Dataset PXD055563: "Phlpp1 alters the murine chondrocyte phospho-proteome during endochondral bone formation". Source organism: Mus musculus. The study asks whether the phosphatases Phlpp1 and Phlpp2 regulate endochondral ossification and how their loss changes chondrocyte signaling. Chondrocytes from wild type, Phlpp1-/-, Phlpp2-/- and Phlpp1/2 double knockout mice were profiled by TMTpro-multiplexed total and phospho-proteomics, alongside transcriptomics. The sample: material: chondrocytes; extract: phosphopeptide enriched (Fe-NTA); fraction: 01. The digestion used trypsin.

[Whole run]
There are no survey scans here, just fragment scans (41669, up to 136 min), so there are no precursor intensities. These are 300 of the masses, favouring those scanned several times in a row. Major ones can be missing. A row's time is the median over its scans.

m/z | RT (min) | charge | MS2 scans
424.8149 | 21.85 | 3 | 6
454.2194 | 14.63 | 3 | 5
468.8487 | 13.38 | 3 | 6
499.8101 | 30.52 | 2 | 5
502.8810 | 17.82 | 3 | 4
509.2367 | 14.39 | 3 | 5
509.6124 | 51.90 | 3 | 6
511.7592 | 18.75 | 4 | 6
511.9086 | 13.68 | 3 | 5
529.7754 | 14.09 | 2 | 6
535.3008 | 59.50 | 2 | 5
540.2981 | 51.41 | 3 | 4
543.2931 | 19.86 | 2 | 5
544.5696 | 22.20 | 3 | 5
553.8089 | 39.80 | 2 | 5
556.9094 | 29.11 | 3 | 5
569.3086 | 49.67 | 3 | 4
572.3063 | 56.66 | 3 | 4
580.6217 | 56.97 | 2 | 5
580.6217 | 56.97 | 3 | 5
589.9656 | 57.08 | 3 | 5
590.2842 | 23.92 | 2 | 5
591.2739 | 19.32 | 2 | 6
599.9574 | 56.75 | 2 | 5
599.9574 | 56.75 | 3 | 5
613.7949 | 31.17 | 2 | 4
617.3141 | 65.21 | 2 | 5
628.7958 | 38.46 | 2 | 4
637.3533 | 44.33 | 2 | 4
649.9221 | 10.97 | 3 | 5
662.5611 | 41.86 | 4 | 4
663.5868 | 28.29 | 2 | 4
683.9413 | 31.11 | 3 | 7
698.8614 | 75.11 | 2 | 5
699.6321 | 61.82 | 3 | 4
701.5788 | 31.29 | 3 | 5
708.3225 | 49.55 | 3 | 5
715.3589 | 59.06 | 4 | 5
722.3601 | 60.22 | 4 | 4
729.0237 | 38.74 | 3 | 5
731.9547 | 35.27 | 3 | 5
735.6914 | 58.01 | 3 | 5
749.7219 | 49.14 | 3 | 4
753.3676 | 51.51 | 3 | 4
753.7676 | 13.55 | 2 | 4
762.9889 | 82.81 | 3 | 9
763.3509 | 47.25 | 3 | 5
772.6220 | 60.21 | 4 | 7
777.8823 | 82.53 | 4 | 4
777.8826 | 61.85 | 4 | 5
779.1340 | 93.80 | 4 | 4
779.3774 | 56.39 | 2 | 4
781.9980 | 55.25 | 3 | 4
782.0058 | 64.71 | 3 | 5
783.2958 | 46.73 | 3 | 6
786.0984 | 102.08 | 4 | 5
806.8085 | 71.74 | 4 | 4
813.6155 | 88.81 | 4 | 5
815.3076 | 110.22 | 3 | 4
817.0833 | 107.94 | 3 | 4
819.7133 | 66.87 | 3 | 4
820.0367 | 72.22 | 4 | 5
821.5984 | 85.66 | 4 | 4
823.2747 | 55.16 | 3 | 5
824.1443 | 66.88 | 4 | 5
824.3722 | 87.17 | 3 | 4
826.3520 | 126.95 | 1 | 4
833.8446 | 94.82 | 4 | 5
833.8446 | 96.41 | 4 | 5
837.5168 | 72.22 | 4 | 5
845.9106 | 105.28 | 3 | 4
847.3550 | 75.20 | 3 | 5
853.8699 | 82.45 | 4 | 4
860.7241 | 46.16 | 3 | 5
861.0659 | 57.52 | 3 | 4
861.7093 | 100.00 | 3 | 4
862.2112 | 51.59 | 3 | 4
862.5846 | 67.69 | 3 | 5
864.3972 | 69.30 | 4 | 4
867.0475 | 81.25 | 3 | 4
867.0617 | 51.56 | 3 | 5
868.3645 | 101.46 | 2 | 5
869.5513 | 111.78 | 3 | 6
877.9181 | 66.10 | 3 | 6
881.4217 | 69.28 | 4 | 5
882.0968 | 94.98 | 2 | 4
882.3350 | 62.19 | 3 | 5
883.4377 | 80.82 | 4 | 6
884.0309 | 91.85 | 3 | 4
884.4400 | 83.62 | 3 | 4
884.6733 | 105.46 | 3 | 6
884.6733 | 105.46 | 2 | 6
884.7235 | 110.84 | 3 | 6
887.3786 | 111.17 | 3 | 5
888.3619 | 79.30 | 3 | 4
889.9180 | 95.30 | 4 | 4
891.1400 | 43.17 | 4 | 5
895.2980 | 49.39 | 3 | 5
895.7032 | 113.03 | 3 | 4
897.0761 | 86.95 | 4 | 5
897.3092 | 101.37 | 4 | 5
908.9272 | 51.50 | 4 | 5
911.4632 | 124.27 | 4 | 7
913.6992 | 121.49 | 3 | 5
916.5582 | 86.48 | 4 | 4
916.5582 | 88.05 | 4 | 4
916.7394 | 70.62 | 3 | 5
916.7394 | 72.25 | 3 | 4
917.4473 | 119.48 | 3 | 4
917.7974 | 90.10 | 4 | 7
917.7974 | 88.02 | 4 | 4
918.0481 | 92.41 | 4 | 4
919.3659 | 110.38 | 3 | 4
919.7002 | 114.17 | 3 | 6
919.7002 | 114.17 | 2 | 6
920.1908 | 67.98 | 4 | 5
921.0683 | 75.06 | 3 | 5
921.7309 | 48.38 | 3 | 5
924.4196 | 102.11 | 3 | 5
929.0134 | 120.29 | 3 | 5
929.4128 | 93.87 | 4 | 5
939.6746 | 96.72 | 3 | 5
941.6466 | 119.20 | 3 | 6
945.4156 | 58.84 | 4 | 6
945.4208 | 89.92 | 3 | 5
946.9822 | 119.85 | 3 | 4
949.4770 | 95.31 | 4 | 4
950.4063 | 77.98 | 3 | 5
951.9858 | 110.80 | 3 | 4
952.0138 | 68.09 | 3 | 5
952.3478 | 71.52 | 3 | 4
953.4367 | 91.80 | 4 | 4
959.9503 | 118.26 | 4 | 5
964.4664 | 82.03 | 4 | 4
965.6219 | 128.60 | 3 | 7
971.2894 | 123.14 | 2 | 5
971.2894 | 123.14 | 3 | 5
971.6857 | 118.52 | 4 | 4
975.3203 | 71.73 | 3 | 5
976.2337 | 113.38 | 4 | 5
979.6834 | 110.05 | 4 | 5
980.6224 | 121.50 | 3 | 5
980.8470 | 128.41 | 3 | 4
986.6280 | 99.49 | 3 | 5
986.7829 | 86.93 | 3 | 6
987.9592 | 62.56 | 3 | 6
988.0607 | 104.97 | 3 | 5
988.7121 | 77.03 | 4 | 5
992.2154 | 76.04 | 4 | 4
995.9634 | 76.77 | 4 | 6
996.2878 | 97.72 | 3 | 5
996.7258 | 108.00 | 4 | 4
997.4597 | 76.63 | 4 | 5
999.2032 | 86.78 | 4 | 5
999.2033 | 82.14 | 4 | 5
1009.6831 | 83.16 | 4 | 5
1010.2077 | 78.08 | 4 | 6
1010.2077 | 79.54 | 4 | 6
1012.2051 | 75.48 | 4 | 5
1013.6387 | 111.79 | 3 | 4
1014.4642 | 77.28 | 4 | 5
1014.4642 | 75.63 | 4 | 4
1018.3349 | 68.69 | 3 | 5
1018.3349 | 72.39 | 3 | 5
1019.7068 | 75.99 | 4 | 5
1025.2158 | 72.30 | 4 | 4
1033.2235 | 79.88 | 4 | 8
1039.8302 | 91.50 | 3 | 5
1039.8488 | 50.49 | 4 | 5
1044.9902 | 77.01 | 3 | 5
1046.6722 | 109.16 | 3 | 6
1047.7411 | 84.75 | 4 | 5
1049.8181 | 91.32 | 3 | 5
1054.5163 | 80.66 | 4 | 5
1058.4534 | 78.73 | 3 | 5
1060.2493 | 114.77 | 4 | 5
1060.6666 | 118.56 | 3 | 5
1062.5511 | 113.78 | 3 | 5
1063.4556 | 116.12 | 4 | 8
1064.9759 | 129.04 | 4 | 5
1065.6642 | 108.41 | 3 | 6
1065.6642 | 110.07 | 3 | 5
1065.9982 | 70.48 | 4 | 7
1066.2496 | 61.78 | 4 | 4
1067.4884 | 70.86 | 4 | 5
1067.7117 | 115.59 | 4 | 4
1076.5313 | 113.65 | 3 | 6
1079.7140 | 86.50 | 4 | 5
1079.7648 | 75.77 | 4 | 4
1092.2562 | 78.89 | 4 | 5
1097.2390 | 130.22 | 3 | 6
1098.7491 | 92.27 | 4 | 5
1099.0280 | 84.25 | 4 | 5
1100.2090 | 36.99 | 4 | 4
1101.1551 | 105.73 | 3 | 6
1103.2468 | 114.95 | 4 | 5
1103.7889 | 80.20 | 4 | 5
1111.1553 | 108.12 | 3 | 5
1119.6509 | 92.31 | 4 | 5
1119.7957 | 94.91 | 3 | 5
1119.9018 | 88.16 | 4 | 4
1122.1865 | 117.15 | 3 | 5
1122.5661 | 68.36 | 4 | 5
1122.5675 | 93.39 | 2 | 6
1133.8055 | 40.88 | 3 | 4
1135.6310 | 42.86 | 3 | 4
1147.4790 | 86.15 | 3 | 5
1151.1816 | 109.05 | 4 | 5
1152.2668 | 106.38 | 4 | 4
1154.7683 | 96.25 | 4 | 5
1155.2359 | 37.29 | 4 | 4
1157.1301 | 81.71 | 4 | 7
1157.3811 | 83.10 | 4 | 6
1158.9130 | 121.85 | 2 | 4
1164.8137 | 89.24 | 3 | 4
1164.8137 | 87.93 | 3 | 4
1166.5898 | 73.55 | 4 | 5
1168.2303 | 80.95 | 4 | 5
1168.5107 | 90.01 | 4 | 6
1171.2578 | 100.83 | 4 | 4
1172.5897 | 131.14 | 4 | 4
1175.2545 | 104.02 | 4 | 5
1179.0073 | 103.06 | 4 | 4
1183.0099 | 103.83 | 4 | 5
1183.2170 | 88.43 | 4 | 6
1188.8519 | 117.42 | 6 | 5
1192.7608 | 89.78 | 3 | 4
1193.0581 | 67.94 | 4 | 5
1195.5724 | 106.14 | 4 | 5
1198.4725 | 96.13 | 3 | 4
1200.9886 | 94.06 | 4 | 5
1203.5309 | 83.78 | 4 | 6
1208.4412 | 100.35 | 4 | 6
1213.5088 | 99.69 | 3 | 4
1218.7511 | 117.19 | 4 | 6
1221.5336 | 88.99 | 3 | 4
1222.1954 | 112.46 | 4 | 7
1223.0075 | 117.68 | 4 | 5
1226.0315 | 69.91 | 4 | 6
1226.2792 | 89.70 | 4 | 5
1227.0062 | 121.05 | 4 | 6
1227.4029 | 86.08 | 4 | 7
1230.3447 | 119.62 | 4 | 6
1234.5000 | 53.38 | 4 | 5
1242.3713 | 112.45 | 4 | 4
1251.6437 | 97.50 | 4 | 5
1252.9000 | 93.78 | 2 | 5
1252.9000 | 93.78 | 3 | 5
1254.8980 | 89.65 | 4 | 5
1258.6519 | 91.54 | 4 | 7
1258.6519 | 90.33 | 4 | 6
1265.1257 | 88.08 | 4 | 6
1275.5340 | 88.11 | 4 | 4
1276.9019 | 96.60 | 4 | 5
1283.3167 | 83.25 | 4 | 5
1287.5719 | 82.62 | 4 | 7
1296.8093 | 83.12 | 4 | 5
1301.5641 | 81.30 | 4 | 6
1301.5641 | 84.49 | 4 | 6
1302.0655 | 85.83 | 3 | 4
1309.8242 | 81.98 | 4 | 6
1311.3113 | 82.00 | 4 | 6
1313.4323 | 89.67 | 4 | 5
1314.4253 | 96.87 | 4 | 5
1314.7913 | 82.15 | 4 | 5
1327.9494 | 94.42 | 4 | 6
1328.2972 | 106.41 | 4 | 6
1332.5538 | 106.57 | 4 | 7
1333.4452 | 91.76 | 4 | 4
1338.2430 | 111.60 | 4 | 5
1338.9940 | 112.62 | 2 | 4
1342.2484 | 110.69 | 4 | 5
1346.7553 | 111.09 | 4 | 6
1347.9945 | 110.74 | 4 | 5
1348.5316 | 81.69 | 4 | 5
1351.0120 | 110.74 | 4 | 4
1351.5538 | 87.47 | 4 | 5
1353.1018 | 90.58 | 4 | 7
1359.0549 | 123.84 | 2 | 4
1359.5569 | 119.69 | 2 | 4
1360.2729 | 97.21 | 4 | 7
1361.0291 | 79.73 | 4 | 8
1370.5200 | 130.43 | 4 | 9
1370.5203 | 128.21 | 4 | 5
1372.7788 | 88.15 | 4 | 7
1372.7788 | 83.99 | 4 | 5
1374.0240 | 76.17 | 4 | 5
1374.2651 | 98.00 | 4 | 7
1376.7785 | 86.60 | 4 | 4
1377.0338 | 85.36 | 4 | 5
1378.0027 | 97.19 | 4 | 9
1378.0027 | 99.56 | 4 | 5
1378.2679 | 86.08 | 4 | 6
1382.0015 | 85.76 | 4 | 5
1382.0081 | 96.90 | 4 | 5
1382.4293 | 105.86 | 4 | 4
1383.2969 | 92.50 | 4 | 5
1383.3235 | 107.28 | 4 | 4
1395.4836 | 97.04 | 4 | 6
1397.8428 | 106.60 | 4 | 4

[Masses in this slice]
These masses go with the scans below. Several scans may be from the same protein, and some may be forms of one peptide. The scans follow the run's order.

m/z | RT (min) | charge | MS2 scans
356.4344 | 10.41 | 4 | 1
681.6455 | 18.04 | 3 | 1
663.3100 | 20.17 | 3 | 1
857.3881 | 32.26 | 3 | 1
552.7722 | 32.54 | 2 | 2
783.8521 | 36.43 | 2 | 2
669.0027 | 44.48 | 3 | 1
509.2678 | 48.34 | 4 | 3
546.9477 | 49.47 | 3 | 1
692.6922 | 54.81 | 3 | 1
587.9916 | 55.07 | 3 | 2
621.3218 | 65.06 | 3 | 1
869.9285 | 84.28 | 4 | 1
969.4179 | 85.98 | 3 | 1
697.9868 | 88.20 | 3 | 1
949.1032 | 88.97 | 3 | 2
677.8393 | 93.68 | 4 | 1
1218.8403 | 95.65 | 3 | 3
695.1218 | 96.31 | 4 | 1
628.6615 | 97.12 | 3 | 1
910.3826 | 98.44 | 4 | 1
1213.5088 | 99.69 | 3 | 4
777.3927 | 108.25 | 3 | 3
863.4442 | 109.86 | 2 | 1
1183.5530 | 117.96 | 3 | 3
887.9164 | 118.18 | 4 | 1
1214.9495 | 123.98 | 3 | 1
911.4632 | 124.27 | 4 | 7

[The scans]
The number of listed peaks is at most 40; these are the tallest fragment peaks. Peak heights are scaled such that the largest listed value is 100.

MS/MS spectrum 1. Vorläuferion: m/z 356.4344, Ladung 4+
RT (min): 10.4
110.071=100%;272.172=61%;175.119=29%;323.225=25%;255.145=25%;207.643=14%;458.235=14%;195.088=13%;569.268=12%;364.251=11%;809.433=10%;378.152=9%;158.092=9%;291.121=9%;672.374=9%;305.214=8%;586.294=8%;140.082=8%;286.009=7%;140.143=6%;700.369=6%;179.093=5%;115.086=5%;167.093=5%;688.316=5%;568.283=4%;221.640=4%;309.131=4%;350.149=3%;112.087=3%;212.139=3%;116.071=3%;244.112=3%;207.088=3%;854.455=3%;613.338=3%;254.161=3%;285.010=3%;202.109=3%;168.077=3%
Peak labels: imm(H) at 110.071 | imm(R-NH3) at 112.087 | y1-NH3 at 158.092 | y1 at 175.119 | b1^2 at 221.640 | y2-H2O at 254.161 | y2-NH3 at 255.145 | y2 at 272.172 | cleaved tag at 305.214 | y4 at 458.235 | y5-H2O at 568.283 | y5-NH3 at 569.268 | y5 at 586.294 | b3 at 613.338 | a4 at 672.374 | b4 at 700.369
Sequences that fit:
* (tmtpro)-HGNSHQGEPR (99%)
Protein: Keratin, type I cytoskeletal 10 (KRT10, P13645, Homo sapiens) (or a close relative), a common contaminant

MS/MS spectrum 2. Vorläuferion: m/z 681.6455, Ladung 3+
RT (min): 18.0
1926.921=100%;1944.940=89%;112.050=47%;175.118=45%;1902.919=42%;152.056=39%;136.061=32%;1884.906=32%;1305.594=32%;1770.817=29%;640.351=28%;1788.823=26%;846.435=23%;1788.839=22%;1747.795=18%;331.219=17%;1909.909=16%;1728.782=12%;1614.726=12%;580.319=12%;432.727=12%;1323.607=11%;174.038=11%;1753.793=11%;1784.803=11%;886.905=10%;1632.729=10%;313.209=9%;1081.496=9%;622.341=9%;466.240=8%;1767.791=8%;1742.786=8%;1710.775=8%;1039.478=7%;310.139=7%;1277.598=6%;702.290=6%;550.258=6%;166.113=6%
Peak labels: y2^2 at 166.113 | y1 at 175.118 | internal PPD at 310.139 | y2-H2O at 313.209 | y2 at 331.219 | internal PPDR at 466.240 | y10^2 at 550.258 | y5-H2O at 622.341 | y5 at 640.351 | b10^2 at 702.290 | b5-H3PO4 at 846.435 | y10-H2O at 1081.496 | b10-H3PO4 at 1305.594 | b13-H3PO4 at 1614.726 | b14-H3PO4 at 1770.817
Sequences that fit:
* (tmtpro)-NRS(ph)SDGGSEEPPDRR (40%)
* (tmtpro)-NRSS(ph)DGGSEEPPDRR (35%)
* (tmtpro)-NRSSDGGS(ph)EEPPDRR (15%)
The fragments leave the site open.
Protein: Protein TANC2 (Tanc2, A2A690)

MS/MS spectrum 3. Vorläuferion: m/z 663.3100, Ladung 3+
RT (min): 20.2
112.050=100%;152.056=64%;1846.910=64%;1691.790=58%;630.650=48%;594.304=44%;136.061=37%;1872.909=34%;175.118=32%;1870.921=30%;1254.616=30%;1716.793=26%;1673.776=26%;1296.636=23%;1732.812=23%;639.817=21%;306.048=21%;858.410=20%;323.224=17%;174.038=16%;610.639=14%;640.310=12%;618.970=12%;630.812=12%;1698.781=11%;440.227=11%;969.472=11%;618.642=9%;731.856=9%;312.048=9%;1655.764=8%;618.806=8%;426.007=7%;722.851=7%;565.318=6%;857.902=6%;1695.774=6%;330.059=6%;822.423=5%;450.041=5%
Peak labels: y1 at 175.118 | b5^2 at 440.227 | b3 at 594.304 | precursor-H3PO4^3 at 630.650 | b11-H3PO4^2 at 722.851 | b13-H3PO4^2 at 858.410 | y11-H3PO4 at 1296.636 | b12 at 1698.781
Sequences that fit:
* (tmtpro)-SSDERPVS(ph)GQDRDR (90%)
Protein: Smad nuclear-interacting protein 1 (Snip1, Q8BIZ6)

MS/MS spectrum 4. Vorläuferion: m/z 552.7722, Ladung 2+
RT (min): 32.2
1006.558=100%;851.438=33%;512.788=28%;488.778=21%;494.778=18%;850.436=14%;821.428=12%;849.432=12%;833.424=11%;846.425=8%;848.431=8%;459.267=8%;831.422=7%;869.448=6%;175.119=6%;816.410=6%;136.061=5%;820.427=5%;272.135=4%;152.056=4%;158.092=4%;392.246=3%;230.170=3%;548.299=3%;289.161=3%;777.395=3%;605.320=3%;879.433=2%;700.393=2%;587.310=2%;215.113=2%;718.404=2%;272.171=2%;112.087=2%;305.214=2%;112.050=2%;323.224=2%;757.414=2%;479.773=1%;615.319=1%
Peak labels: imm(R-NH3) at 112.087 | y1-NH3 at 158.092 | y1 at 175.119 | y2-NH3 at 215.113 | y3-NH3 at 272.135 | y3 at 289.161 | cleaved tag at 305.214 | b1 at 392.246 | y5 at 459.267 | b3-H3PO4 at 548.299 | b4-H3PO4 at 605.320 | y7-H3PO4 at 615.319 | b5-H3PO4 at 718.404
Sequences that fit:
* (tmtpro)-SSS(ph)GLGGR (50%)
* (tmtpro)-SS(ph)SGLGGR (35%)
The fragments leave the site open.
Protein: RNA-binding motif protein, X chromosome (Rbmx, Q9WV02)

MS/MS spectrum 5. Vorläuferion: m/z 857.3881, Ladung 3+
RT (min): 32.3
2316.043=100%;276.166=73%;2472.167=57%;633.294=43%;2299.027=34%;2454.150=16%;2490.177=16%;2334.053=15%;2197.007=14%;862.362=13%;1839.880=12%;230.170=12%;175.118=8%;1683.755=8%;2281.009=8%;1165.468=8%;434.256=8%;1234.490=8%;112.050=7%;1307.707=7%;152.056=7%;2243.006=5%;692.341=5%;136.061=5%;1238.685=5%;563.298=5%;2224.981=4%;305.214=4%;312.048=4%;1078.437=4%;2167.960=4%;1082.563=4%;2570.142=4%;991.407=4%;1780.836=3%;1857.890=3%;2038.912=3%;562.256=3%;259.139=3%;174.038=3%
Peak labels: y1 at 175.118 | y2-NH3 at 259.139 | y2 at 276.166 | cleaved tag at 305.214 | b1 at 434.256 | y5 at 562.256 | b2 at 563.298 | y6 at 633.294 | b3 at 692.341 | y9 at 862.362 | y10 at 991.407 | y11 at 1078.437 | y12 at 1165.468 | y13-H3PO4 at 1234.490 | b5 at 1238.685 | b6-H3PO4 at 1307.707 | y15-H3PO4 at 1780.836 | b12-H3PO4 at 1839.880 | y17-H3PO4 at 2038.912 | b16-H3PO4 at 2197.007 | precursor at 2570.142
Sequences that fit:
* (tmtpro)-EEENK(tmtpro)S(ph)SSEGGDAGNDTR (95%)
Protein: Hepatoma-derived growth factor-related protein 3 (Hdgfl3, Q9JMG7)

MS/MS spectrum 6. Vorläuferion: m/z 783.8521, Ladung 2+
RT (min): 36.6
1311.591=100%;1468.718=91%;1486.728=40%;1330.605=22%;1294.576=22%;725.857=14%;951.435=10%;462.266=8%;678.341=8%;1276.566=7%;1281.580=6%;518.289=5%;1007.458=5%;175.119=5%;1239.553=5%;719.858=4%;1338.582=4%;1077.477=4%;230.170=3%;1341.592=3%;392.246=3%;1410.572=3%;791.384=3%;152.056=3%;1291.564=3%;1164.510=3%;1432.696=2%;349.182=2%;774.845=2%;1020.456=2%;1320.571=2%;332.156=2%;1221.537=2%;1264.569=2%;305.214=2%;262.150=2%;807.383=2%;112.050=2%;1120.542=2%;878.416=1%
Peak labels: y1 at 175.119 | y2 at 262.150 | cleaved tag at 305.214 | y3-NH3 at 332.156 | y3 at 349.182 | b1 at 392.246 | y4 at 462.266 | b3-H3PO4 at 518.289 | y6 at 678.341 | precursor-H2O^2 at 774.845 | b6-H3PO4 at 791.384 | y7 at 807.383 | b7-H3PO4 at 878.416 | y9 at 951.435 | b8-H3PO4 at 1007.458 | y10-H3PO4 at 1020.456 | y11-H3PO4 at 1077.477 | b9-H3PO4 at 1120.542
Sequences that fit:
* (tmtpro)-SGS(ph)GSESELSSR (98%)
Protein: Segment polarity protein dishevelled homolog DVL-2 (Dvl2, Q60838)

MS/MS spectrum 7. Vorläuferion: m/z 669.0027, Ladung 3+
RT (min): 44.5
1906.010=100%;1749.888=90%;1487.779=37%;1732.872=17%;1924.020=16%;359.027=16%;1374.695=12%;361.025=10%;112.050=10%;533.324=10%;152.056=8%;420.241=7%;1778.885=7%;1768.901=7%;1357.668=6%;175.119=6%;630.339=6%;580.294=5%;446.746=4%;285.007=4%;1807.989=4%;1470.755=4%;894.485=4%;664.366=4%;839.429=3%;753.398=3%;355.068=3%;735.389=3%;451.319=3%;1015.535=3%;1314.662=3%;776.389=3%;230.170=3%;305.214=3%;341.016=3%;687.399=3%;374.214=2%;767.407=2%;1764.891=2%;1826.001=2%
Peak labels: y1 at 175.119 | cleaved tag at 305.214 | y3 at 374.214 | b1 at 420.241 | y8-H3PO4^2 at 446.746 | b2 at 533.324 | y5-H3PO4 at 580.294 | b10^2 at 664.366 | b4 at 687.399 | b12-H3PO4^2 at 767.407 | b7 at 1015.535 | y13-H3PO4 at 1374.695 | y14-H3PO4 at 1487.779
Sequences that fit:
* (tmtpro)-DLPGQAEVGRHS(ph)QAR (99%)
Protein: 182 kDa tankyrase-1-binding protein (Tnks1bp1, P58871)

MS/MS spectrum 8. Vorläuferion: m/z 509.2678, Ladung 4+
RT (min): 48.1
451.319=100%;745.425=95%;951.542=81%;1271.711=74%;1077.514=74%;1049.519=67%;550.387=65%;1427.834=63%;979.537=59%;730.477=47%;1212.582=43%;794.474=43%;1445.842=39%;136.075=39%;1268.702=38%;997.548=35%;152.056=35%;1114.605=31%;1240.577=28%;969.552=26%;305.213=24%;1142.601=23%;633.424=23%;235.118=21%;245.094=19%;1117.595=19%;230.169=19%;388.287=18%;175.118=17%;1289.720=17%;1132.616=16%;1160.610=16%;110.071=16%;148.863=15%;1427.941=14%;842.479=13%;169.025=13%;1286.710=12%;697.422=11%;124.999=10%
Peak labels: imm(H) at 110.071 | imm(Y) at 136.075 | cleaved tag at 305.213 | y1 at 451.319 | y2 at 550.387 | y3-CH4SO at 633.424 | y3 at 697.422 | y4-CH4SO at 730.477 | b4-H3PO4 at 745.425 | y4 at 794.474 | b5-H3PO4 at 842.479 | b6-H3PO4 at 979.537 | a6 at 1049.519 | b6 at 1077.514 | b7-H3PO4 at 1142.601 | a7 at 1212.582 | b7 at 1240.577
Sequences that fit:
* (tmtpro)-RSQS(ph)PHYPM(ox)VK(tmtpro) (90%)
* (tmtpro)-RS(ph)QSPHYPM(ox)VK(tmtpro) (10%)
The fragments leave the site open.
Protein: Smad nuclear-interacting protein 1 (Snip1, Q8BIZ6)

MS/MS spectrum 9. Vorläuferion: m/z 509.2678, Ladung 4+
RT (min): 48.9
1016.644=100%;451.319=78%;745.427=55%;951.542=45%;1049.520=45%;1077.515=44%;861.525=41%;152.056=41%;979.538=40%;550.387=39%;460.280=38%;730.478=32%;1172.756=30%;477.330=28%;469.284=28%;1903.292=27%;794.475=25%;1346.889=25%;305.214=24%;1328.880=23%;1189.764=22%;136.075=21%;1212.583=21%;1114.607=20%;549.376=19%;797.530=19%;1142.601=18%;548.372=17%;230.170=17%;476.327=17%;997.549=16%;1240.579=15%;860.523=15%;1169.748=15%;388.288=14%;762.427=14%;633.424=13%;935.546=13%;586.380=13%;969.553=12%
The same precursor as scan 8. The peaks in common include that scan's b6, b7, y1, y2 and y4.
Peak labels: imm(Y) at 136.075 | cleaved tag at 305.214 | y1 at 451.319 | y2 at 550.387 | y3-CH4SO at 633.424 | y4-CH4SO at 730.478 | b4-H3PO4 at 745.427 | y4 at 794.475 | b6-H3PO4 at 979.538 | a6 at 1049.520 | b6 at 1077.515 | b7-H3PO4 at 1142.601 | a7 at 1212.583 | b7 at 1240.579
Sequences that fit:
* (tmtpro)-RSQS(ph)PHYPM(ox)VK(tmtpro) (90%)
* (tmtpro)-RS(ph)QSPHYPM(ox)VK(tmtpro) (10%)
The fragments leave the site open.
Protein: Smad nuclear-interacting protein 1 (Snip1, Q8BIZ6)

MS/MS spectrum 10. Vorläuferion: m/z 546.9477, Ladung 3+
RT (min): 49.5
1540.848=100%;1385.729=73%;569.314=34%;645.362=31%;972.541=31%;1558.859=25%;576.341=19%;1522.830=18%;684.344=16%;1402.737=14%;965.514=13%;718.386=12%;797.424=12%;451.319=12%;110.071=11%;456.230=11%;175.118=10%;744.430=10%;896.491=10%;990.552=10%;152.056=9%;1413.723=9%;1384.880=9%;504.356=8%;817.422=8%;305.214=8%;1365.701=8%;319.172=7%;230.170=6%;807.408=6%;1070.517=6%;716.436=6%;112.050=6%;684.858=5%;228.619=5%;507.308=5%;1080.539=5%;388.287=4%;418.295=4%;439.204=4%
Peak labels: imm(H) at 110.071 | y1 at 175.118 | y4^2 at 228.619 | cleaved tag at 305.214 | y3 at 319.172 | y4-NH3 at 439.204 | y4 at 456.230 | y5 at 569.314 | b2 at 576.341 | b3-H3PO4 at 645.362 | y6 at 684.344 | b4-H3PO4 at 744.430 | y7 at 797.424 | y8 at 896.491 | y9-H3PO4 at 965.514 | b6-H3PO4 at 972.541 | b6 at 1070.517 | y10-H3PO4 at 1080.539
Sequences that fit:
* (tmtpro)-RDS(ph)VLDIHGSR (99%)
Protein: 182 kDa tankyrase-1-binding protein (Tnks1bp1, P58871)

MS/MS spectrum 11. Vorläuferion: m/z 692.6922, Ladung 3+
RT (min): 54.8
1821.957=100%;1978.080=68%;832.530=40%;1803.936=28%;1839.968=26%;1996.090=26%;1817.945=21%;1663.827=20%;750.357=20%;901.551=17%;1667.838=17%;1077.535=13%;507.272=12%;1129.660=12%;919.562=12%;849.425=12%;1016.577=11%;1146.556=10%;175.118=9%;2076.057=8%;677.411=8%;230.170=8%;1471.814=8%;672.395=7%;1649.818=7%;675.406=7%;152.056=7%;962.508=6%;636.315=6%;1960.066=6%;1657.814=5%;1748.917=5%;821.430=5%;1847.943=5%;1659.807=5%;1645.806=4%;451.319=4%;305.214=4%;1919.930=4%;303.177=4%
Peak labels: y1 at 175.118 | y2 at 303.177 | cleaved tag at 305.214 | b2 at 507.272 | b3 at 636.315 | b4 at 750.357 | a5 at 821.430 | y4 at 832.530 | b5 at 849.425 | y5-H3PO4 at 901.551 | b6 at 962.508 | y6-H3PO4 at 1016.577 | b7 at 1077.535 | y7-H3PO4 at 1129.660 | b8-H3PO4 at 1146.556 | y10-H3PO4 at 1471.814 | precursor at 2076.057
Sequences that fit:
* (tmtpro)-SDENVLDS(ph)PK(tmtpro)QR (99%)
Protein: Bridge-like lipid transfer protein family member 1 (Bltp1, A2AAE1)

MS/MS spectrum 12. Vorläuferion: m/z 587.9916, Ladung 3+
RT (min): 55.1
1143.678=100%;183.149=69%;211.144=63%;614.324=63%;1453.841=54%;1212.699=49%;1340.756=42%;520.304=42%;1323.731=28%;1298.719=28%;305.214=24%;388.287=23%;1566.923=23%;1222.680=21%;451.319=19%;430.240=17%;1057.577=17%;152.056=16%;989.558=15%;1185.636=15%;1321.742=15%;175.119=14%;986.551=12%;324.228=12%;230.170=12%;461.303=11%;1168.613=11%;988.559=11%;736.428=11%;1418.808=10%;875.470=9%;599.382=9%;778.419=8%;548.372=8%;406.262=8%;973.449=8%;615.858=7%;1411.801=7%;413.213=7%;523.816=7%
Peak labels: cleaved tag at 305.214 | y1 at 451.319 | b3 at 778.419 | b4 at 875.470 | y7-H3PO4 at 1212.699
Sequences that fit:
* (tmtpro)-FYYPS(ph)RLK(tmtpro) (40%)
* (tmtpro)-RAAGEAGEAGVARSR (20%)
More than one sequence is compatible with the scan.
Protein: MKIAA4236 protein (Zfp748, Q5DTF8), if the peptide is right

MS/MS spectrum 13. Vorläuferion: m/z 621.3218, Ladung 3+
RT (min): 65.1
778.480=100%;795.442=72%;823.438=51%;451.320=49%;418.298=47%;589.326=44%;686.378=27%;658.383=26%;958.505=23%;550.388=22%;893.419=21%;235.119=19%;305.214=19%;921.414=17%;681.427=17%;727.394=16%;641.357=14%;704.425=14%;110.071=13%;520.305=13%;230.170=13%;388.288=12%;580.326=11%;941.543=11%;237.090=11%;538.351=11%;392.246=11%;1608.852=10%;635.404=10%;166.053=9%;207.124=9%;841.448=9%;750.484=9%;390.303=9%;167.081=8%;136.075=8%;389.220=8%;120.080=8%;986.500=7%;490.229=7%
Peak labels: imm(H) at 110.071 | imm(Y) at 136.075 | internal PH-CO at 207.124 | internal PH at 235.119 | cleaved tag at 305.214 | b1 at 392.246 | y1 at 451.320 | b2 at 520.305 | y2 at 550.388 | b3-H3PO4 at 589.326 | y3 at 681.427 | b4-H3PO4 at 686.378 | y4 at 778.480 | b5-H3PO4 at 823.438 | a5 at 893.419 | b5 at 921.414 | y5 at 941.543 | b6-H3PO4 at 986.500
Sequences that fit:
* (tmtpro)-SQS(ph)PHYPMVK(tmtpro) (99%)
Protein: Smad nuclear-interacting protein 1 (Snip1, Q8BIZ6)

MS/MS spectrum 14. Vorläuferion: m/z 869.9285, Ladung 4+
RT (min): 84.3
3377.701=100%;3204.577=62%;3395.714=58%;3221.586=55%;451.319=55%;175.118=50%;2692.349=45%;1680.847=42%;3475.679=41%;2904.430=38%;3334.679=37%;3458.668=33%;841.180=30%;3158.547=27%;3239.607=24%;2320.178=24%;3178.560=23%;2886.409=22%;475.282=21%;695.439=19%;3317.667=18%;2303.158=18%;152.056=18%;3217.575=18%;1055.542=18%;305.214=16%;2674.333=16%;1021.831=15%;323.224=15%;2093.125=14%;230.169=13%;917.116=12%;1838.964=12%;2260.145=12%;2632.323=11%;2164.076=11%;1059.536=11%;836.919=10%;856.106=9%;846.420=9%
Peak labels: y1 at 175.118 | cleaved tag at 305.214 | b2-H3PO4 at 475.282 | b7-H3PO4 at 1059.536 | y14 at 1838.964 | y19-NH3 at 2303.158 | y19 at 2320.178 | y22-H2O at 2674.333 | y22 at 2692.349 | y24-H2O at 2886.409 | y24 at 2904.430 | b25-H3PO4 at 3204.577
Sequences that fit:
* (tmtpro)-TS(ph)PDSERPPASEPVWERPWSVEEIRR (50%)
* (tmtpro)-T(ph)SPDSERPPASEPVWERPWSVEEIRR (10%)
The fragments leave the site open.
Protein: WASH complex subunit 2 (Washc2, Q6PGL7), if the peptide is right

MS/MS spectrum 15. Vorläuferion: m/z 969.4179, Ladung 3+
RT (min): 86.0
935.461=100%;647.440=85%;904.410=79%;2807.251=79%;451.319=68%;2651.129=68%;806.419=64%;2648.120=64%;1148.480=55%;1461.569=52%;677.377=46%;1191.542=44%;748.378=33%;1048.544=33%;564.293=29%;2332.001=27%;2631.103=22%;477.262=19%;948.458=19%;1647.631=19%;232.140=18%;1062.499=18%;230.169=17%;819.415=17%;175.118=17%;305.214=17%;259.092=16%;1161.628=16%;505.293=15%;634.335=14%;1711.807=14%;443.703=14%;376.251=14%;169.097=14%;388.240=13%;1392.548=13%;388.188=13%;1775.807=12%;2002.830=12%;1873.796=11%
Peak labels: y1 at 175.118 | y2 at 232.140 | internal EE at 259.092 | cleaved tag at 305.214 | y6^2 at 388.188 | y3 at 388.240 | y7-H2O^2 at 443.703 | b2 at 477.262 | b3 at 564.293 | b4 at 677.377 | b5 at 806.419 | y7 at 904.410 | b6 at 935.461 | b7 at 1048.544 | y9 at 1148.480 | b8 at 1161.628 | y11 at 1392.548 | y12-H3PO4 at 1461.569 | y14-H3PO4 at 1647.631 | y16-H3PO4 at 1873.796 | b15 at 2002.830 | y20-H3PO4 at 2332.001
Sequences that fit:
* (tmtpro)-GDSIEEILADS(ph)EDEDEEEERGR (99%)
Protein: RRP12-like protein (Rrp12, Q6P5B0)

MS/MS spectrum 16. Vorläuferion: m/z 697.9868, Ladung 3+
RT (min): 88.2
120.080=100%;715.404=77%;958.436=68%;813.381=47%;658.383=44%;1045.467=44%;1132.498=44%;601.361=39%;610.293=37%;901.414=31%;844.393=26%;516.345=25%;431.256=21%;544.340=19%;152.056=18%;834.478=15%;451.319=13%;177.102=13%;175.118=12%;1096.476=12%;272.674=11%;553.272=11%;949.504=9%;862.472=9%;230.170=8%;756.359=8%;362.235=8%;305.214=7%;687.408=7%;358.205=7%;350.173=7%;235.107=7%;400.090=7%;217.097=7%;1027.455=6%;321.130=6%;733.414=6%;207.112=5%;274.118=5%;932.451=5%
Peak labels: imm(F) at 120.080 | y1 at 175.118 | internal FS-CO at 207.112 | internal FS-H2O at 217.097 | internal FS at 235.107 | cleaved tag at 305.214 | b1 at 362.235 | b2-H3PO4 at 431.256 | b3-H3PO4 at 544.340 | y5 at 553.272 | b4-H3PO4 at 601.361 | y6 at 610.293 | b5-H3PO4 at 658.383 | b6-H3PO4 at 715.404 | b5 at 756.359 | b6 at 813.381 | y8 at 844.393 | b7-H3PO4 at 862.472 | y9 at 901.414 | b8-H3PO4 at 949.504 | y10 at 958.436 | y11-H2O at 1027.455 | y11 at 1045.467 | y12 at 1132.498
Sequences that fit:
* (tmtpro)-GS(ph)LGGGFSSGGFSGGSFSR (99%)
Protein: Keratin, type I cytoskeletal 10 (KRT10, P13645, Homo sapiens) (or a close relative), a common contaminant

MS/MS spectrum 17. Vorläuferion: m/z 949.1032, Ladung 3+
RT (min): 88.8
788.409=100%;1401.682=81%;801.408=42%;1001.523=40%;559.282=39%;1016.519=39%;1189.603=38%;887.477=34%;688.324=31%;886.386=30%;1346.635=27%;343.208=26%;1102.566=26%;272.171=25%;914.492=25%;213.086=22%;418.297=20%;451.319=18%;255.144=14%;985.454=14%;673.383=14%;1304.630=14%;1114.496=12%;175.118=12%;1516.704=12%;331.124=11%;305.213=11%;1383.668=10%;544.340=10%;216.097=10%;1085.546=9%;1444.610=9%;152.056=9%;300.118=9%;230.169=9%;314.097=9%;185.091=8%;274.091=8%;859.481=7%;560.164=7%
Peak labels: y1 at 175.118 | internal DP-CO at 185.091 | internal DP at 213.086 | internal SQ at 216.097 | y2-NH3 at 255.144 | y2 at 272.171 | internal PDS at 300.118 | cleaved tag at 305.213 | internal SQD at 331.124 | y3 at 343.208 | b1 at 418.297 | b3-H3PO4 at 544.340 | y5 at 559.282 | b4-H3PO4 at 673.383 | y6 at 688.324 | b5-H3PO4 at 788.409 | y7 at 801.408 | b5 at 886.386 | b6-H3PO4 at 887.477 | y8 at 914.492 | b6 at 985.454 | y9 at 1001.523 | b7-H3PO4 at 1016.519 | y10-NH3 at 1085.546 | y10 at 1102.566 | b7 at 1114.496 | y11 at 1189.603 | y12 at 1304.630 | b10-H3PO4 at 1346.635 | y13-H2O at 1383.668 | y13 at 1401.682 | b10 at 1444.610 | y14 at 1516.704
Sequences that fit:
* (tmtpro)-LGS(ph)EDVESQDPDSTSLLESEAPR (99%)
Protein: E3 ubiquitin-protein ligase TRIM47 (Trim47, Q8C0E3)

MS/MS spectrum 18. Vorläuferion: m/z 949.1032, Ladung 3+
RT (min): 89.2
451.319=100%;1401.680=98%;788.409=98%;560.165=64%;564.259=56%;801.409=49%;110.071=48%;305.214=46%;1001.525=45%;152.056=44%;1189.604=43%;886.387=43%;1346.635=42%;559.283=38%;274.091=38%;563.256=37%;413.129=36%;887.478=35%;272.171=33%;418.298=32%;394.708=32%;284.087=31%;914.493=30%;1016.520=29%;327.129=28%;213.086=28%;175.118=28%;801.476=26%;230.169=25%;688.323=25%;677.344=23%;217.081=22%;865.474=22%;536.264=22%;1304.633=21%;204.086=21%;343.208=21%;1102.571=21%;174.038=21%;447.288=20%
The same precursor as scan 17 and at about the same time. Recurring here: that scan's y6, y7, y8, y9, y10, y11, y12 and y13.
Peak labels: y1 at 175.118 | internal DP at 213.086 | internal ES at 217.081 | y2 at 272.171 | cleaved tag at 305.214 | y3 at 343.208 | b1 at 418.298 | y5 at 559.283 | y6 at 688.323 | b5-H3PO4 at 788.409 | y7 at 801.409 | b5 at 886.387 | b6-H3PO4 at 887.478 | y8 at 914.493 | y9 at 1001.525 | b7-H3PO4 at 1016.520 | y10 at 1102.571 | y11 at 1189.604 | y12 at 1304.633 | b10-H3PO4 at 1346.635 | y13 at 1401.680
Sequences that fit:
* (tmtpro)-LGS(ph)EDVESQDPDSTSLLESEAPR (99%)
Protein: E3 ubiquitin-protein ligase TRIM47 (Trim47, Q8C0E3)

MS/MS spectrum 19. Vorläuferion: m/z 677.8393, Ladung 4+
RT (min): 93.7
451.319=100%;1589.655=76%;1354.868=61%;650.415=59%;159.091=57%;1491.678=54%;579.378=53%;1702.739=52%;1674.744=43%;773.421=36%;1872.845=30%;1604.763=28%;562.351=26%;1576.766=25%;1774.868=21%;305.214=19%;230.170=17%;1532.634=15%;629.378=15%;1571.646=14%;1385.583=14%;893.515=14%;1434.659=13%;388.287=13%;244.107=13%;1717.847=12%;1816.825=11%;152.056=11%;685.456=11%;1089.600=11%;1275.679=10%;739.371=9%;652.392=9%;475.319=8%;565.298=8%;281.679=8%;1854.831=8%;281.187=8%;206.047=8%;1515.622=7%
Peak labels: imm(W) at 159.091 | internal GW at 244.107 | y2-NH3^2 at 281.679 | cleaved tag at 305.214 | y1 at 451.319 | y2-NH3 at 562.351 | y2 at 579.378 | y3 at 650.415 | b4-H3PO4 at 773.421 | y5 at 893.515 | b9-H2O at 1385.583 | b10-H3PO4 at 1434.659 | b11-H3PO4 at 1491.678 | b10 at 1532.634 | b11-H2O at 1571.646 | b11 at 1589.655 | b12-H3PO4 at 1604.763 | a12 at 1674.744 | b12 at 1702.739 | b13-H3PO4 at 1717.847 | b14-H3PO4 at 1774.868 | b14-H2O at 1854.831 | b14 at 1872.845
Sequences that fit:
* (tmtpro)-DRQS(ph)PSTC(cam)SEGLLGWAQK(tmtpro) (75%)
* (tmtpro)-DRQSPS(ph)TC(cam)SEGLLGWAQK(tmtpro) (10%)
* (tmtpro)-DRQSPST(ph)C(cam)SEGLLGWAQK(tmtpro) (10%)
The fragments leave the site open.
Protein: 182 kDa tankyrase-1-binding protein (Tnks1bp1, P58871)

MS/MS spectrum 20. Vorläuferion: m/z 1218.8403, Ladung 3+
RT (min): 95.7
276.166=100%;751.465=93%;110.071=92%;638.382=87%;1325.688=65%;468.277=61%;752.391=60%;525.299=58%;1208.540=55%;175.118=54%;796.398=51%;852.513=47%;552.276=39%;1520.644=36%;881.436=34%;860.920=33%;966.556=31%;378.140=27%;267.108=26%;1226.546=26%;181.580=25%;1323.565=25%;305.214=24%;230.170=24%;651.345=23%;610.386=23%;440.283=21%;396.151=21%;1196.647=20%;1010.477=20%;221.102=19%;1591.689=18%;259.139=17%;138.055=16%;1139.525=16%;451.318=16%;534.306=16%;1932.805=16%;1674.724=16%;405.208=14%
Peak labels: imm(H) at 110.071 | y1 at 175.118 | y2-NH3 at 259.139 | internal EH at 267.108 | y2 at 276.166 | cleaved tag at 305.214 | internal EEH-H2O at 378.140 | internal EEH at 396.151 | y3 at 405.208 | a1 at 440.283 | b1 at 468.277 | b2 at 525.299 | y4 at 552.276 | a3 at 610.386 | b3 at 638.382 | y5 at 651.345 | b4 at 751.465 | y6 at 752.391 | b11^2 at 796.398 | b5 at 852.513 | b12^2 at 860.920 | y7 at 881.436 | b6 at 966.556 | y8 at 1010.477 | y9 at 1139.525 | b8 at 1196.647 | y10-H3PO4 at 1208.540 | y11-H3PO4 at 1323.565 | b9 at 1325.688
Sequences that fit:
* (tmtpro)-YGLLTNTEEHEEM(ox)AS(ph)QDS(ph)EEETVFETR (99%)
Protein: Protein FAM174C (Fam174c, Q9DAZ5)

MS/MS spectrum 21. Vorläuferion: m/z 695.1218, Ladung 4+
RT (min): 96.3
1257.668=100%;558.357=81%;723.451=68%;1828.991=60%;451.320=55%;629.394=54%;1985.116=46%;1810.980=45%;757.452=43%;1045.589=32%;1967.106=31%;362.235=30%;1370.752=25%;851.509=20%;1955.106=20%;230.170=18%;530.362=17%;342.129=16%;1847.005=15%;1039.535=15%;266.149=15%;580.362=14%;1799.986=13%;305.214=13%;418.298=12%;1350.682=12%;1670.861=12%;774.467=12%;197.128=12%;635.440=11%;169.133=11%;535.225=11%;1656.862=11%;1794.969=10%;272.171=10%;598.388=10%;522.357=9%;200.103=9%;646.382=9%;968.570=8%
Peak labels: internal PV-CO at 169.133 | internal PV at 197.128 | internal AQ at 200.103 | y2 at 272.171 | cleaved tag at 305.214 | b1 at 362.235 | a3 at 530.362 | internal PN(deam)GHQ at 535.225 | b3 at 558.357 | b4 at 629.394 | y6 at 723.451 | b5 at 757.452 | y7 at 851.509 | y9 at 1045.589 | y11 at 1257.668 | y12 at 1370.752 | b16-H3PO4 at 1828.991
Sequences that fit:
* (tmtpro)-GPVAQLS(ph)SSPVLPN(deam)GHQPLLQPR (90%)
Protein: WASH complex subunit 2 (Washc2, Q6PGL7)

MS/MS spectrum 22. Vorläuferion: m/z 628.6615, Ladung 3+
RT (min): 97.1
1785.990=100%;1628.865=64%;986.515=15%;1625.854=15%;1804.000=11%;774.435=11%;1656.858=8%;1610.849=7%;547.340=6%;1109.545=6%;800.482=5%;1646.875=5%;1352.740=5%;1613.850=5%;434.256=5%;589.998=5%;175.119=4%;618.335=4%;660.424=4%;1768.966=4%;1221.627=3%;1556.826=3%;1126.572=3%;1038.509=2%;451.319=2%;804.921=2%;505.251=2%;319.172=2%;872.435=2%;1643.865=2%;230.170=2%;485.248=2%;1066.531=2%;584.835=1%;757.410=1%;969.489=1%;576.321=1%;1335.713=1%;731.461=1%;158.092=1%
Peak labels: y1-NH3 at 158.092 | y1 at 175.119 | y3 at 319.172 | b1 at 434.256 | y8-NH3^2 at 485.248 | y4 at 505.251 | b2 at 547.340 | b8-H3PO4^2 at 584.835 | y5 at 618.335 | b3 at 660.424 | b4 at 731.461 | y6-NH3 at 757.410 | y6 at 774.435 | b5-H3PO4 at 800.482 | y7-NH3 at 872.435 | y8-NH3 at 969.489 | y8 at 986.515 | y10-H3PO4 at 1126.572 | y12-H3PO4 at 1352.740
Sequences that fit:
* (tmtpro)-EILAS(ph)PDRLWGSR (99%)
Protein: 182 kDa tankyrase-1-binding protein (Tnks1bp1, P58871)

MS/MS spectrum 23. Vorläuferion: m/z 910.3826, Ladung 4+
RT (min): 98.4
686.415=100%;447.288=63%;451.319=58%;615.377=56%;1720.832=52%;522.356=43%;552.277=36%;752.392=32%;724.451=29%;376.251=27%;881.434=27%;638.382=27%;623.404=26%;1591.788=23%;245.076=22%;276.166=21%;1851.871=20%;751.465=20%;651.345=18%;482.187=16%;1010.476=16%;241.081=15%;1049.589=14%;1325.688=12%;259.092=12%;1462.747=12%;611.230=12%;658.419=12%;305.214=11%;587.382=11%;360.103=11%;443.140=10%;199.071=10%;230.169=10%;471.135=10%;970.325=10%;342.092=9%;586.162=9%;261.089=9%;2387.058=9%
Relative to scan 20, this peptide measures about 16.00 Da lighter. Shared peaks include that scan's b4, b9, y2, y4, y5, y6, y7 and y8.
Peak labels: y2 at 276.166 | cleaved tag at 305.214 | y4 at 552.277 | b3 at 638.382 | y5 at 651.345 | b4 at 751.465 | y6 at 752.392 | y7 at 881.434 | y8 at 1010.476 | b7-H2O at 1049.589 | b9 at 1325.688 | b10 at 1462.747 | b11 at 1591.788 | b12 at 1720.832 | b13 at 1851.871
Sequences that fit:
* (tmtpro)-YGLLTNTEEHEEMAS(ph)QDS(ph)EEETVFETR (99%)
Protein: Protein FAM174C (Fam174c, Q9DAZ5)

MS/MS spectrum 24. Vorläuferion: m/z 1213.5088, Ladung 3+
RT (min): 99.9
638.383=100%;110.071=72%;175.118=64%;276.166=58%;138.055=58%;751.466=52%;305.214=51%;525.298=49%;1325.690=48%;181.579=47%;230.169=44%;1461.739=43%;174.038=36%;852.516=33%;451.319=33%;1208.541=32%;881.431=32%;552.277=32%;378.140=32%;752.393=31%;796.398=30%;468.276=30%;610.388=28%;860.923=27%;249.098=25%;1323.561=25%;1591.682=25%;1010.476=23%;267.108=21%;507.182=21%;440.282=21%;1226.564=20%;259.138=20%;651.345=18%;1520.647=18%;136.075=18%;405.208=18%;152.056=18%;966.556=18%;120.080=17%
The same neutral mass as scan 23, in a different charge state. Recurring here: scan 23's b4, b9, y2, y4, y5, y6, y7 and y8.
Peak labels: imm(H) at 110.071 | imm(F) at 120.080 | imm(Y) at 136.075 | y1 at 175.118 | internal EH-H2O at 249.098 | y2-NH3 at 259.138 | internal EH at 267.108 | y2 at 276.166 | cleaved tag at 305.214 | y3 at 405.208 | a1 at 440.282 | b1 at 468.276 | b2 at 525.298 | y4 at 552.277 | a3 at 610.388 | b3 at 638.383 | y5 at 651.345 | b4 at 751.466 | y6 at 752.393 | b11^2 at 796.398 | b5 at 852.516 | b12^2 at 860.923 | y7 at 881.431 | b6 at 966.556 | y8 at 1010.476 | y10-H3PO4 at 1208.541 | y11-H3PO4 at 1323.561 | b9 at 1325.690
Sequences that fit:
* (tmtpro)-YGLLTNTEEHEEMAS(ph)QDS(ph)EEETVFETR (99%)
Protein: Protein FAM174C (Fam174c, Q9DAZ5)

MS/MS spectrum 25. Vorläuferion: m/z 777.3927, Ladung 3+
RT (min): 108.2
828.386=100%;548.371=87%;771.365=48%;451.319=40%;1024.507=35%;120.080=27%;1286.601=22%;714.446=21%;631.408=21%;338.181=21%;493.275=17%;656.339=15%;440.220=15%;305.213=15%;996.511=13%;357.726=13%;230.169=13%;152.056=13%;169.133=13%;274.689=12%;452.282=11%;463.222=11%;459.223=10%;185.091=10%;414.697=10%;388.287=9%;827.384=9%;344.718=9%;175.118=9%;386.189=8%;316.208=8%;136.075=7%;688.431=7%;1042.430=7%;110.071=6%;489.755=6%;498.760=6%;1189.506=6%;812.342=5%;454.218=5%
Peak labels: imm(F) at 120.080 | imm(Y) at 136.075 | y2^2 at 274.689 | cleaved tag at 305.213 | y3-H3PO4^2 at 316.208 | y1 at 451.319 | internal PVFD at 459.223 | b2 at 493.275 | y2 at 548.371 | y3-H3PO4 at 631.408 | b3 at 656.339 | b4 at 771.365 | b5 at 828.386 | a7 at 996.511 | b7 at 1024.507 | b9 at 1286.601
Sequences that fit:
* (tmtpro)-GMYDGPVFDLTTT(ph)PK(tmtpro) (98%)
Protein: Dihydropyrimidinase-like 3 (Dpysl3, E9PWE8)

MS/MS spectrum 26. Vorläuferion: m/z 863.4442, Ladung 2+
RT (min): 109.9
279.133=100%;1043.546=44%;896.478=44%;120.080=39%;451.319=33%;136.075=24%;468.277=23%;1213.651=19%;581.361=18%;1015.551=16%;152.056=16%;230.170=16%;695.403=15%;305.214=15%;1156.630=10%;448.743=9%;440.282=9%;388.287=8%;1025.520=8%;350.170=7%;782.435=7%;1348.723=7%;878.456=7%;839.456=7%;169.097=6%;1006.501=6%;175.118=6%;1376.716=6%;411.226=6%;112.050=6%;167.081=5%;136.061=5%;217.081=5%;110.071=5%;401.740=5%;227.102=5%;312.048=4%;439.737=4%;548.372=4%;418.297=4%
Peak labels: imm(F) at 120.080 | imm(Y) at 136.075 | internal AP at 169.097 | y2 at 279.133 | cleaved tag at 305.214 | y3 at 350.170 | a1 at 440.282 | b1 at 468.277 | b2 at 581.361 | b3 at 695.403 | b4 at 782.435 | b5 at 839.456 | b6 at 896.478 | a7 at 1015.551 | b7 at 1043.546 | b8 at 1156.630 | b9 at 1213.651 | a10 at 1348.723 | b10 at 1376.716
Sequences that fit:
* (tmtpro)-YLNSGGFIGYAPY (99%)
Protein: Procollagen-lysine,2-oxoglutarate 5-dioxygenase 2 (Plod2, Q9R0B9)

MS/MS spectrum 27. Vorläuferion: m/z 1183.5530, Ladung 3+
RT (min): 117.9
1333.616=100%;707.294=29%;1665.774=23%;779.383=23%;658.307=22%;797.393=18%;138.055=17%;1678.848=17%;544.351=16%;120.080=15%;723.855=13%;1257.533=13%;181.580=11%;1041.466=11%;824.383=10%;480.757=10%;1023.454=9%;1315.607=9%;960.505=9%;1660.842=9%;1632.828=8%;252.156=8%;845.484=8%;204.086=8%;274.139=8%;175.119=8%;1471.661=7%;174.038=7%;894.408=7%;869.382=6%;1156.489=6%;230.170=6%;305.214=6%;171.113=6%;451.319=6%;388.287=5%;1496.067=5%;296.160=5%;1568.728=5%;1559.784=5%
Peak labels: imm(F) at 120.080 | y1 at 175.119 | cleaved tag at 305.214 | b6^2 at 480.757 | b2-H2O at 544.351 | b9-H2O^2 at 658.307 | b10^2 at 723.855 | y7-H2O at 779.383 | y7 at 797.393 | y15-H3PO4^2 at 824.383 | b5 at 845.484 | y8-H2O at 894.408 | b6 at 960.505 | y9-H2O at 1023.454 | y9 at 1041.466 | y10 at 1156.489 | y11 at 1257.533 | b9-H2O at 1315.607 | b9 at 1333.616 | b11 at 1559.784
Sequences that fit:
* (tmtpro)-RTPADDEEDILFPPPT(ph)LTDEDFSPFGSR (80%)
Protein: WASH complex subunit 2 (Washc2, Q6PGL7), if the peptide is right

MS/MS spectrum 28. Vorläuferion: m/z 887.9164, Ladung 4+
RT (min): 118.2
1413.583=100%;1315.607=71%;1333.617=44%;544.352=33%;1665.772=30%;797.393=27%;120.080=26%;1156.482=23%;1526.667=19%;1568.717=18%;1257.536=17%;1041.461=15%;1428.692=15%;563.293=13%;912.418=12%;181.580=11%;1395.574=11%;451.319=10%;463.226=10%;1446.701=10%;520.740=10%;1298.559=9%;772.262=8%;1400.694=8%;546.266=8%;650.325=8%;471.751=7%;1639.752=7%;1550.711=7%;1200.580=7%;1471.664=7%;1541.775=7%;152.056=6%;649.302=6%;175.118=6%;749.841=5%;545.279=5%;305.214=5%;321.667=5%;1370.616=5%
Peak labels: imm(F) at 120.080 | y1 at 175.118 | cleaved tag at 305.214 | b2^2 at 321.667 | b5^2 at 463.226 | b6-H3PO4^2 at 471.751 | b6^2 at 520.740 | b2-H3PO4 at 544.352 | y5-H2O at 545.279 | y5-NH3 at 546.266 | y5 at 563.293 | y6 at 650.325 | y7 at 797.393 | y8 at 912.418 | y9 at 1041.461 | y10 at 1156.482 | b8-H3PO4 at 1200.580 | y11 at 1257.536 | b8 at 1298.559 | b9-H3PO4 at 1315.607 | y12 at 1370.616 | b9-H2O at 1395.574 | b9 at 1413.583 | b10-H3PO4 at 1428.692 | y13 at 1471.664 | b10 at 1526.667 | b11-H3PO4 at 1541.775 | y14-H2O at 1550.711 | y14 at 1568.717 | b11 at 1639.752 | y15 at 1665.772
Sequences that fit:
* (tmtpro)-RT(ph)PADDEEDILFPPPTLTDEDFSPFGSR (99%)
Protein: WASH complex subunit 2 (Washc2, Q6PGL7)

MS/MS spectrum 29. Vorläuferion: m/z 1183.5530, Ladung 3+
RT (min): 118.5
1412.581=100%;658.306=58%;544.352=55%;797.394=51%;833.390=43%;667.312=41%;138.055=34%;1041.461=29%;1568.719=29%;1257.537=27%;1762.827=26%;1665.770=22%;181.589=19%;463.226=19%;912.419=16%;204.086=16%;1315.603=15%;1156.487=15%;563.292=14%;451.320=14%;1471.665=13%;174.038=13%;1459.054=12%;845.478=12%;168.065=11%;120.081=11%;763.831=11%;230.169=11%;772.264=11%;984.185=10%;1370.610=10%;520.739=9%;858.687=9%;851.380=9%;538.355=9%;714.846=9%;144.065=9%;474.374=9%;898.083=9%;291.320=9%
The same neutral mass as scan 28, at another charge and at about the same time. Recurring here: that scan's y8, y9, y10, y11, y12, y13, y14 and y15.
Peak labels: imm(F) at 120.081 | b5^2 at 463.226 | b6^2 at 520.739 | b2-H3PO4 at 544.352 | y5 at 563.292 | b9-H3PO4^2 at 658.306 | b10-H3PO4^2 at 714.846 | b10^2 at 763.831 | y7 at 797.394 | y15^2 at 833.390 | y8 at 912.419 | y9 at 1041.461 | y10 at 1156.487 | y11 at 1257.537 | b9-H3PO4 at 1315.603 | y12 at 1370.610 | y13 at 1471.665 | y14 at 1568.719 | y15 at 1665.770 | y16 at 1762.827
Sequences that fit:
* (tmtpro)-RT(ph)PADDEEDILFPPPTLTDEDFSPFGSR (99%)
Protein: WASH complex subunit 2 (Washc2, Q6PGL7)

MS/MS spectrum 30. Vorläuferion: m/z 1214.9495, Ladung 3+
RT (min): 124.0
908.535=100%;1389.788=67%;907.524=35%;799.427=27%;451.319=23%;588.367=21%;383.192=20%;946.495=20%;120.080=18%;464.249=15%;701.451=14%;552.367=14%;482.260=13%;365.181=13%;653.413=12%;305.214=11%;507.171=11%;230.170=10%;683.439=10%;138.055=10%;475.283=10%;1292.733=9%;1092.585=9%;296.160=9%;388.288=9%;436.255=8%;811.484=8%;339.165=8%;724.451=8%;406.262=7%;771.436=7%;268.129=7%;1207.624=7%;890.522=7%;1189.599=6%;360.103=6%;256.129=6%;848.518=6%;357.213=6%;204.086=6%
Peak labels: imm(F) at 120.080 | internal PSA at 256.129 | internal PPT at 296.160 | cleaved tag at 305.214 | internal EDD at 360.103 | internal PPTS at 383.192 | b1 at 406.262 | y1 at 451.319 | b2-H3PO4 at 475.283 | internal PPTSV at 482.260 | internal FEDD at 507.171 | y2 at 552.367 | b3-H3PO4 at 588.367 | y3 at 653.413 | b4-H3PO4 at 701.451 | y4 at 724.451 | a4 at 771.436 | b4 at 799.427 | y5 at 811.484 | b5-H3PO4 at 848.518 | y6-H2O at 890.522 | y6 at 908.535 | b5 at 946.495 | b7-H3PO4 at 1092.585 | b8-H3PO4 at 1207.624 | y10 at 1292.733 | y11 at 1389.788
Sequences that fit:
* (tmtpro)-TS(ph)LLFEDDAESGSSLFGLPPTSVPSATTK(tmtpro) (98%)
Protein: WASH complex subunit 2 (Washc2, Q6PGL7)

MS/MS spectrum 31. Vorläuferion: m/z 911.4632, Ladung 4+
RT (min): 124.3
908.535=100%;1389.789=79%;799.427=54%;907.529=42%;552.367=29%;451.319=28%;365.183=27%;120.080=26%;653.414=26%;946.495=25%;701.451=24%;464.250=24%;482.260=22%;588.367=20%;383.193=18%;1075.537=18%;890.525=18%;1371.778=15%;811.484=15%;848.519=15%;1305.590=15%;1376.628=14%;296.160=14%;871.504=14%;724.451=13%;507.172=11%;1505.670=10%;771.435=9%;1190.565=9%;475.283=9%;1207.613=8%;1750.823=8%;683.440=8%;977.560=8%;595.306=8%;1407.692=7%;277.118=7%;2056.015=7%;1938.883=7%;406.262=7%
The same neutral mass as scan 30, in a different charge state and at about the same time. Shared peaks include scan 30's b5, y1, y2, y3, y4, y5, y6 and y11.
Peak labels: imm(F) at 120.080 | internal FE at 277.118 | internal PPT at 296.160 | internal PPTS at 383.193 | b1 at 406.262 | y1 at 451.319 | b2-H3PO4 at 475.283 | internal PPTSV at 482.260 | internal FEDD at 507.172 | y2 at 552.367 | b3-H3PO4 at 588.367 | y3 at 653.414 | b4-H3PO4 at 701.451 | y4 at 724.451 | a4 at 771.435 | b4 at 799.427 | y5 at 811.484 | b5-H3PO4 at 848.519 | y6-H2O at 890.525 | y6 at 908.535 | b5 at 946.495 | b6-H3PO4 at 977.560 | b6 at 1075.537 | b7 at 1190.565 | b8-H3PO4 at 1207.613 | b8 at 1305.590 | y11-H2O at 1371.778 | b9 at 1376.628 | y11 at 1389.789 | b10-H3PO4 at 1407.692 | b10 at 1505.670
Sequences that fit:
* (tmtpro)-TS(ph)LLFEDDAESGSSLFGLPPTSVPSATTK(tmtpro) (98%)
Protein: WASH complex subunit 2 (Washc2, Q6PGL7)

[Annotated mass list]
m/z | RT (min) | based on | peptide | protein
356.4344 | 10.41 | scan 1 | (tmtpro)-HGNSHQGEPR | KRT10 of Homo sapiens (or a close relative), a contaminant
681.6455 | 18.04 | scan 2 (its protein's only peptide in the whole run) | (tmtpro)-NRS(ph)SDGGSEEPPDRR (site uncertain) | Tanc2 (rests on one peptide)
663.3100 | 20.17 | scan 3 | (tmtpro)-SSDERPVS(ph)GQDRDR | Snip1
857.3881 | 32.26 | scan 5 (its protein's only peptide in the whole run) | (tmtpro)-EEENK(tmtpro)S(ph)SSEGGDAGNDTR | Hdgfl3 (rests on one peptide)
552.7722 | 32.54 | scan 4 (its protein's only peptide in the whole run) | (tmtpro)-SSS(ph)GLGGR (site uncertain) | Rbmx (rests on one peptide)
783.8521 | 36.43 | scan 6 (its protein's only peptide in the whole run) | (tmtpro)-SGS(ph)GSESELSSR | Dvl2 (rests on one peptide)
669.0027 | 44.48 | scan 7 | (tmtpro)-DLPGQAEVGRHS(ph)QAR | Tnks1bp1
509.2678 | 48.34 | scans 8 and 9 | (tmtpro)-RSQS(ph)PHYPM(ox)VK(tmtpro) (site uncertain) | Snip1
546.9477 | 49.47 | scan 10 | (tmtpro)-RDS(ph)VLDIHGSR | Tnks1bp1
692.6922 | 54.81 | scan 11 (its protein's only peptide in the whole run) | (tmtpro)-SDENVLDS(ph)PK(tmtpro)QR | Bltp1 (rests on one peptide)
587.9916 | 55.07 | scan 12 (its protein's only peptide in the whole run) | (tmtpro)-FYYPS(ph)RLK(tmtpro) (only a guess) | Zfp748, if the peptide is right (rests on one peptide)
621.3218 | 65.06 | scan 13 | (tmtpro)-SQS(ph)PHYPMVK(tmtpro) | Snip1
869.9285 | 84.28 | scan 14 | (tmtpro)-TS(ph)PDSERPPASEPVWERPWSVEEIRR (only a guess) | Washc2, if the peptide is right
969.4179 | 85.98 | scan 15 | (tmtpro)-GDSIEEILADS(ph)EDEDEEEERGR | Rrp12
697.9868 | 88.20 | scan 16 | (tmtpro)-GS(ph)LGGGFSSGGFSGGSFSR | KRT10 of Homo sapiens (or a close relative), a contaminant
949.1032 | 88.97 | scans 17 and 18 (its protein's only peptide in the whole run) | (tmtpro)-LGS(ph)EDVESQDPDSTSLLESEAPR | Trim47 (rests on one peptide)
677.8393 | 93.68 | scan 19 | (tmtpro)-DRQS(ph)PSTC(cam)SEGLLGWAQK(tmtpro) (site uncertain) | Tnks1bp1
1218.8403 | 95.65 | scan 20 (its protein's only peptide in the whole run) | (tmtpro)-YGLLTNTEEHEEM(ox)AS(ph)QDS(ph)EEETVFETR | Fam174c (rests on one peptide)
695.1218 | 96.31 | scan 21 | (tmtpro)-GPVAQLS(ph)SSPVLPN(deam)GHQPLLQPR | Washc2
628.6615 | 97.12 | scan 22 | (tmtpro)-EILAS(ph)PDRLWGSR | Tnks1bp1
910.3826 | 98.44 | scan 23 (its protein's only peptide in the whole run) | (tmtpro)-YGLLTNTEEHEEMAS(ph)QDS(ph)EEETVFETR | Fam174c (rests on one peptide)
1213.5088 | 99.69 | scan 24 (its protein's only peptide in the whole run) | (tmtpro)-YGLLTNTEEHEEMAS(ph)QDS(ph)EEETVFETR | Fam174c (rests on one peptide)
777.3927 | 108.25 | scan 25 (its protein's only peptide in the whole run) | (tmtpro)-GMYDGPVFDLTTT(ph)PK(tmtpro) | Dpysl3 (rests on one peptide)
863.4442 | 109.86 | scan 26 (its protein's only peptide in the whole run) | (tmtpro)-YLNSGGFIGYAPY | Plod2 (rests on one peptide)
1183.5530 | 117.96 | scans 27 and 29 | (tmtpro)-RT(ph)PADDEEDILFPPPTLTDEDFSPFGSR | Washc2
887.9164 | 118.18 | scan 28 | (tmtpro)-RT(ph)PADDEEDILFPPPTLTDEDFSPFGSR | Washc2
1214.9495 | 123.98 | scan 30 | (tmtpro)-TS(ph)LLFEDDAESGSSLFGLPPTSVPSATTK(tmtpro) | Washc2
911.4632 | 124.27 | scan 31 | (tmtpro)-TS(ph)LLFEDDAESGSSLFGLPPTSVPSATTK(tmtpro) | Washc2

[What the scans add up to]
- Scans 1 and 16: 2 peptides of Keratin, type I cytoskeletal 10 (KRT10, P13645, Homo sapiens), a common contaminant. These scans cover residues 41-59 and 185-194 of its 584 residues.
- Scans 3, 8, 9 and 13: 3 peptides of Smad nuclear-interacting protein 1 (Snip1, Q8BIZ6). These scans cover residues 88-98 and 144-157 of its 383 residues.
- Scans 7, 10, 19 and 22: 4 peptides of 182 kDa tankyrase-1-binding protein (Tnks1bp1, P58871). These scans cover residues 174-186, 710-727, 925-935 and 1230-1244 of its 1720 residues.
- Scans 21, 28, 29, 30 and 31: 3 peptides of WASH complex subunit 2 (Washc2, Q6PGL7). These scans cover residues 321-348, 683-711 and 1059-1081 of its 1334 residues. Scans 14 and 27 may belong here too.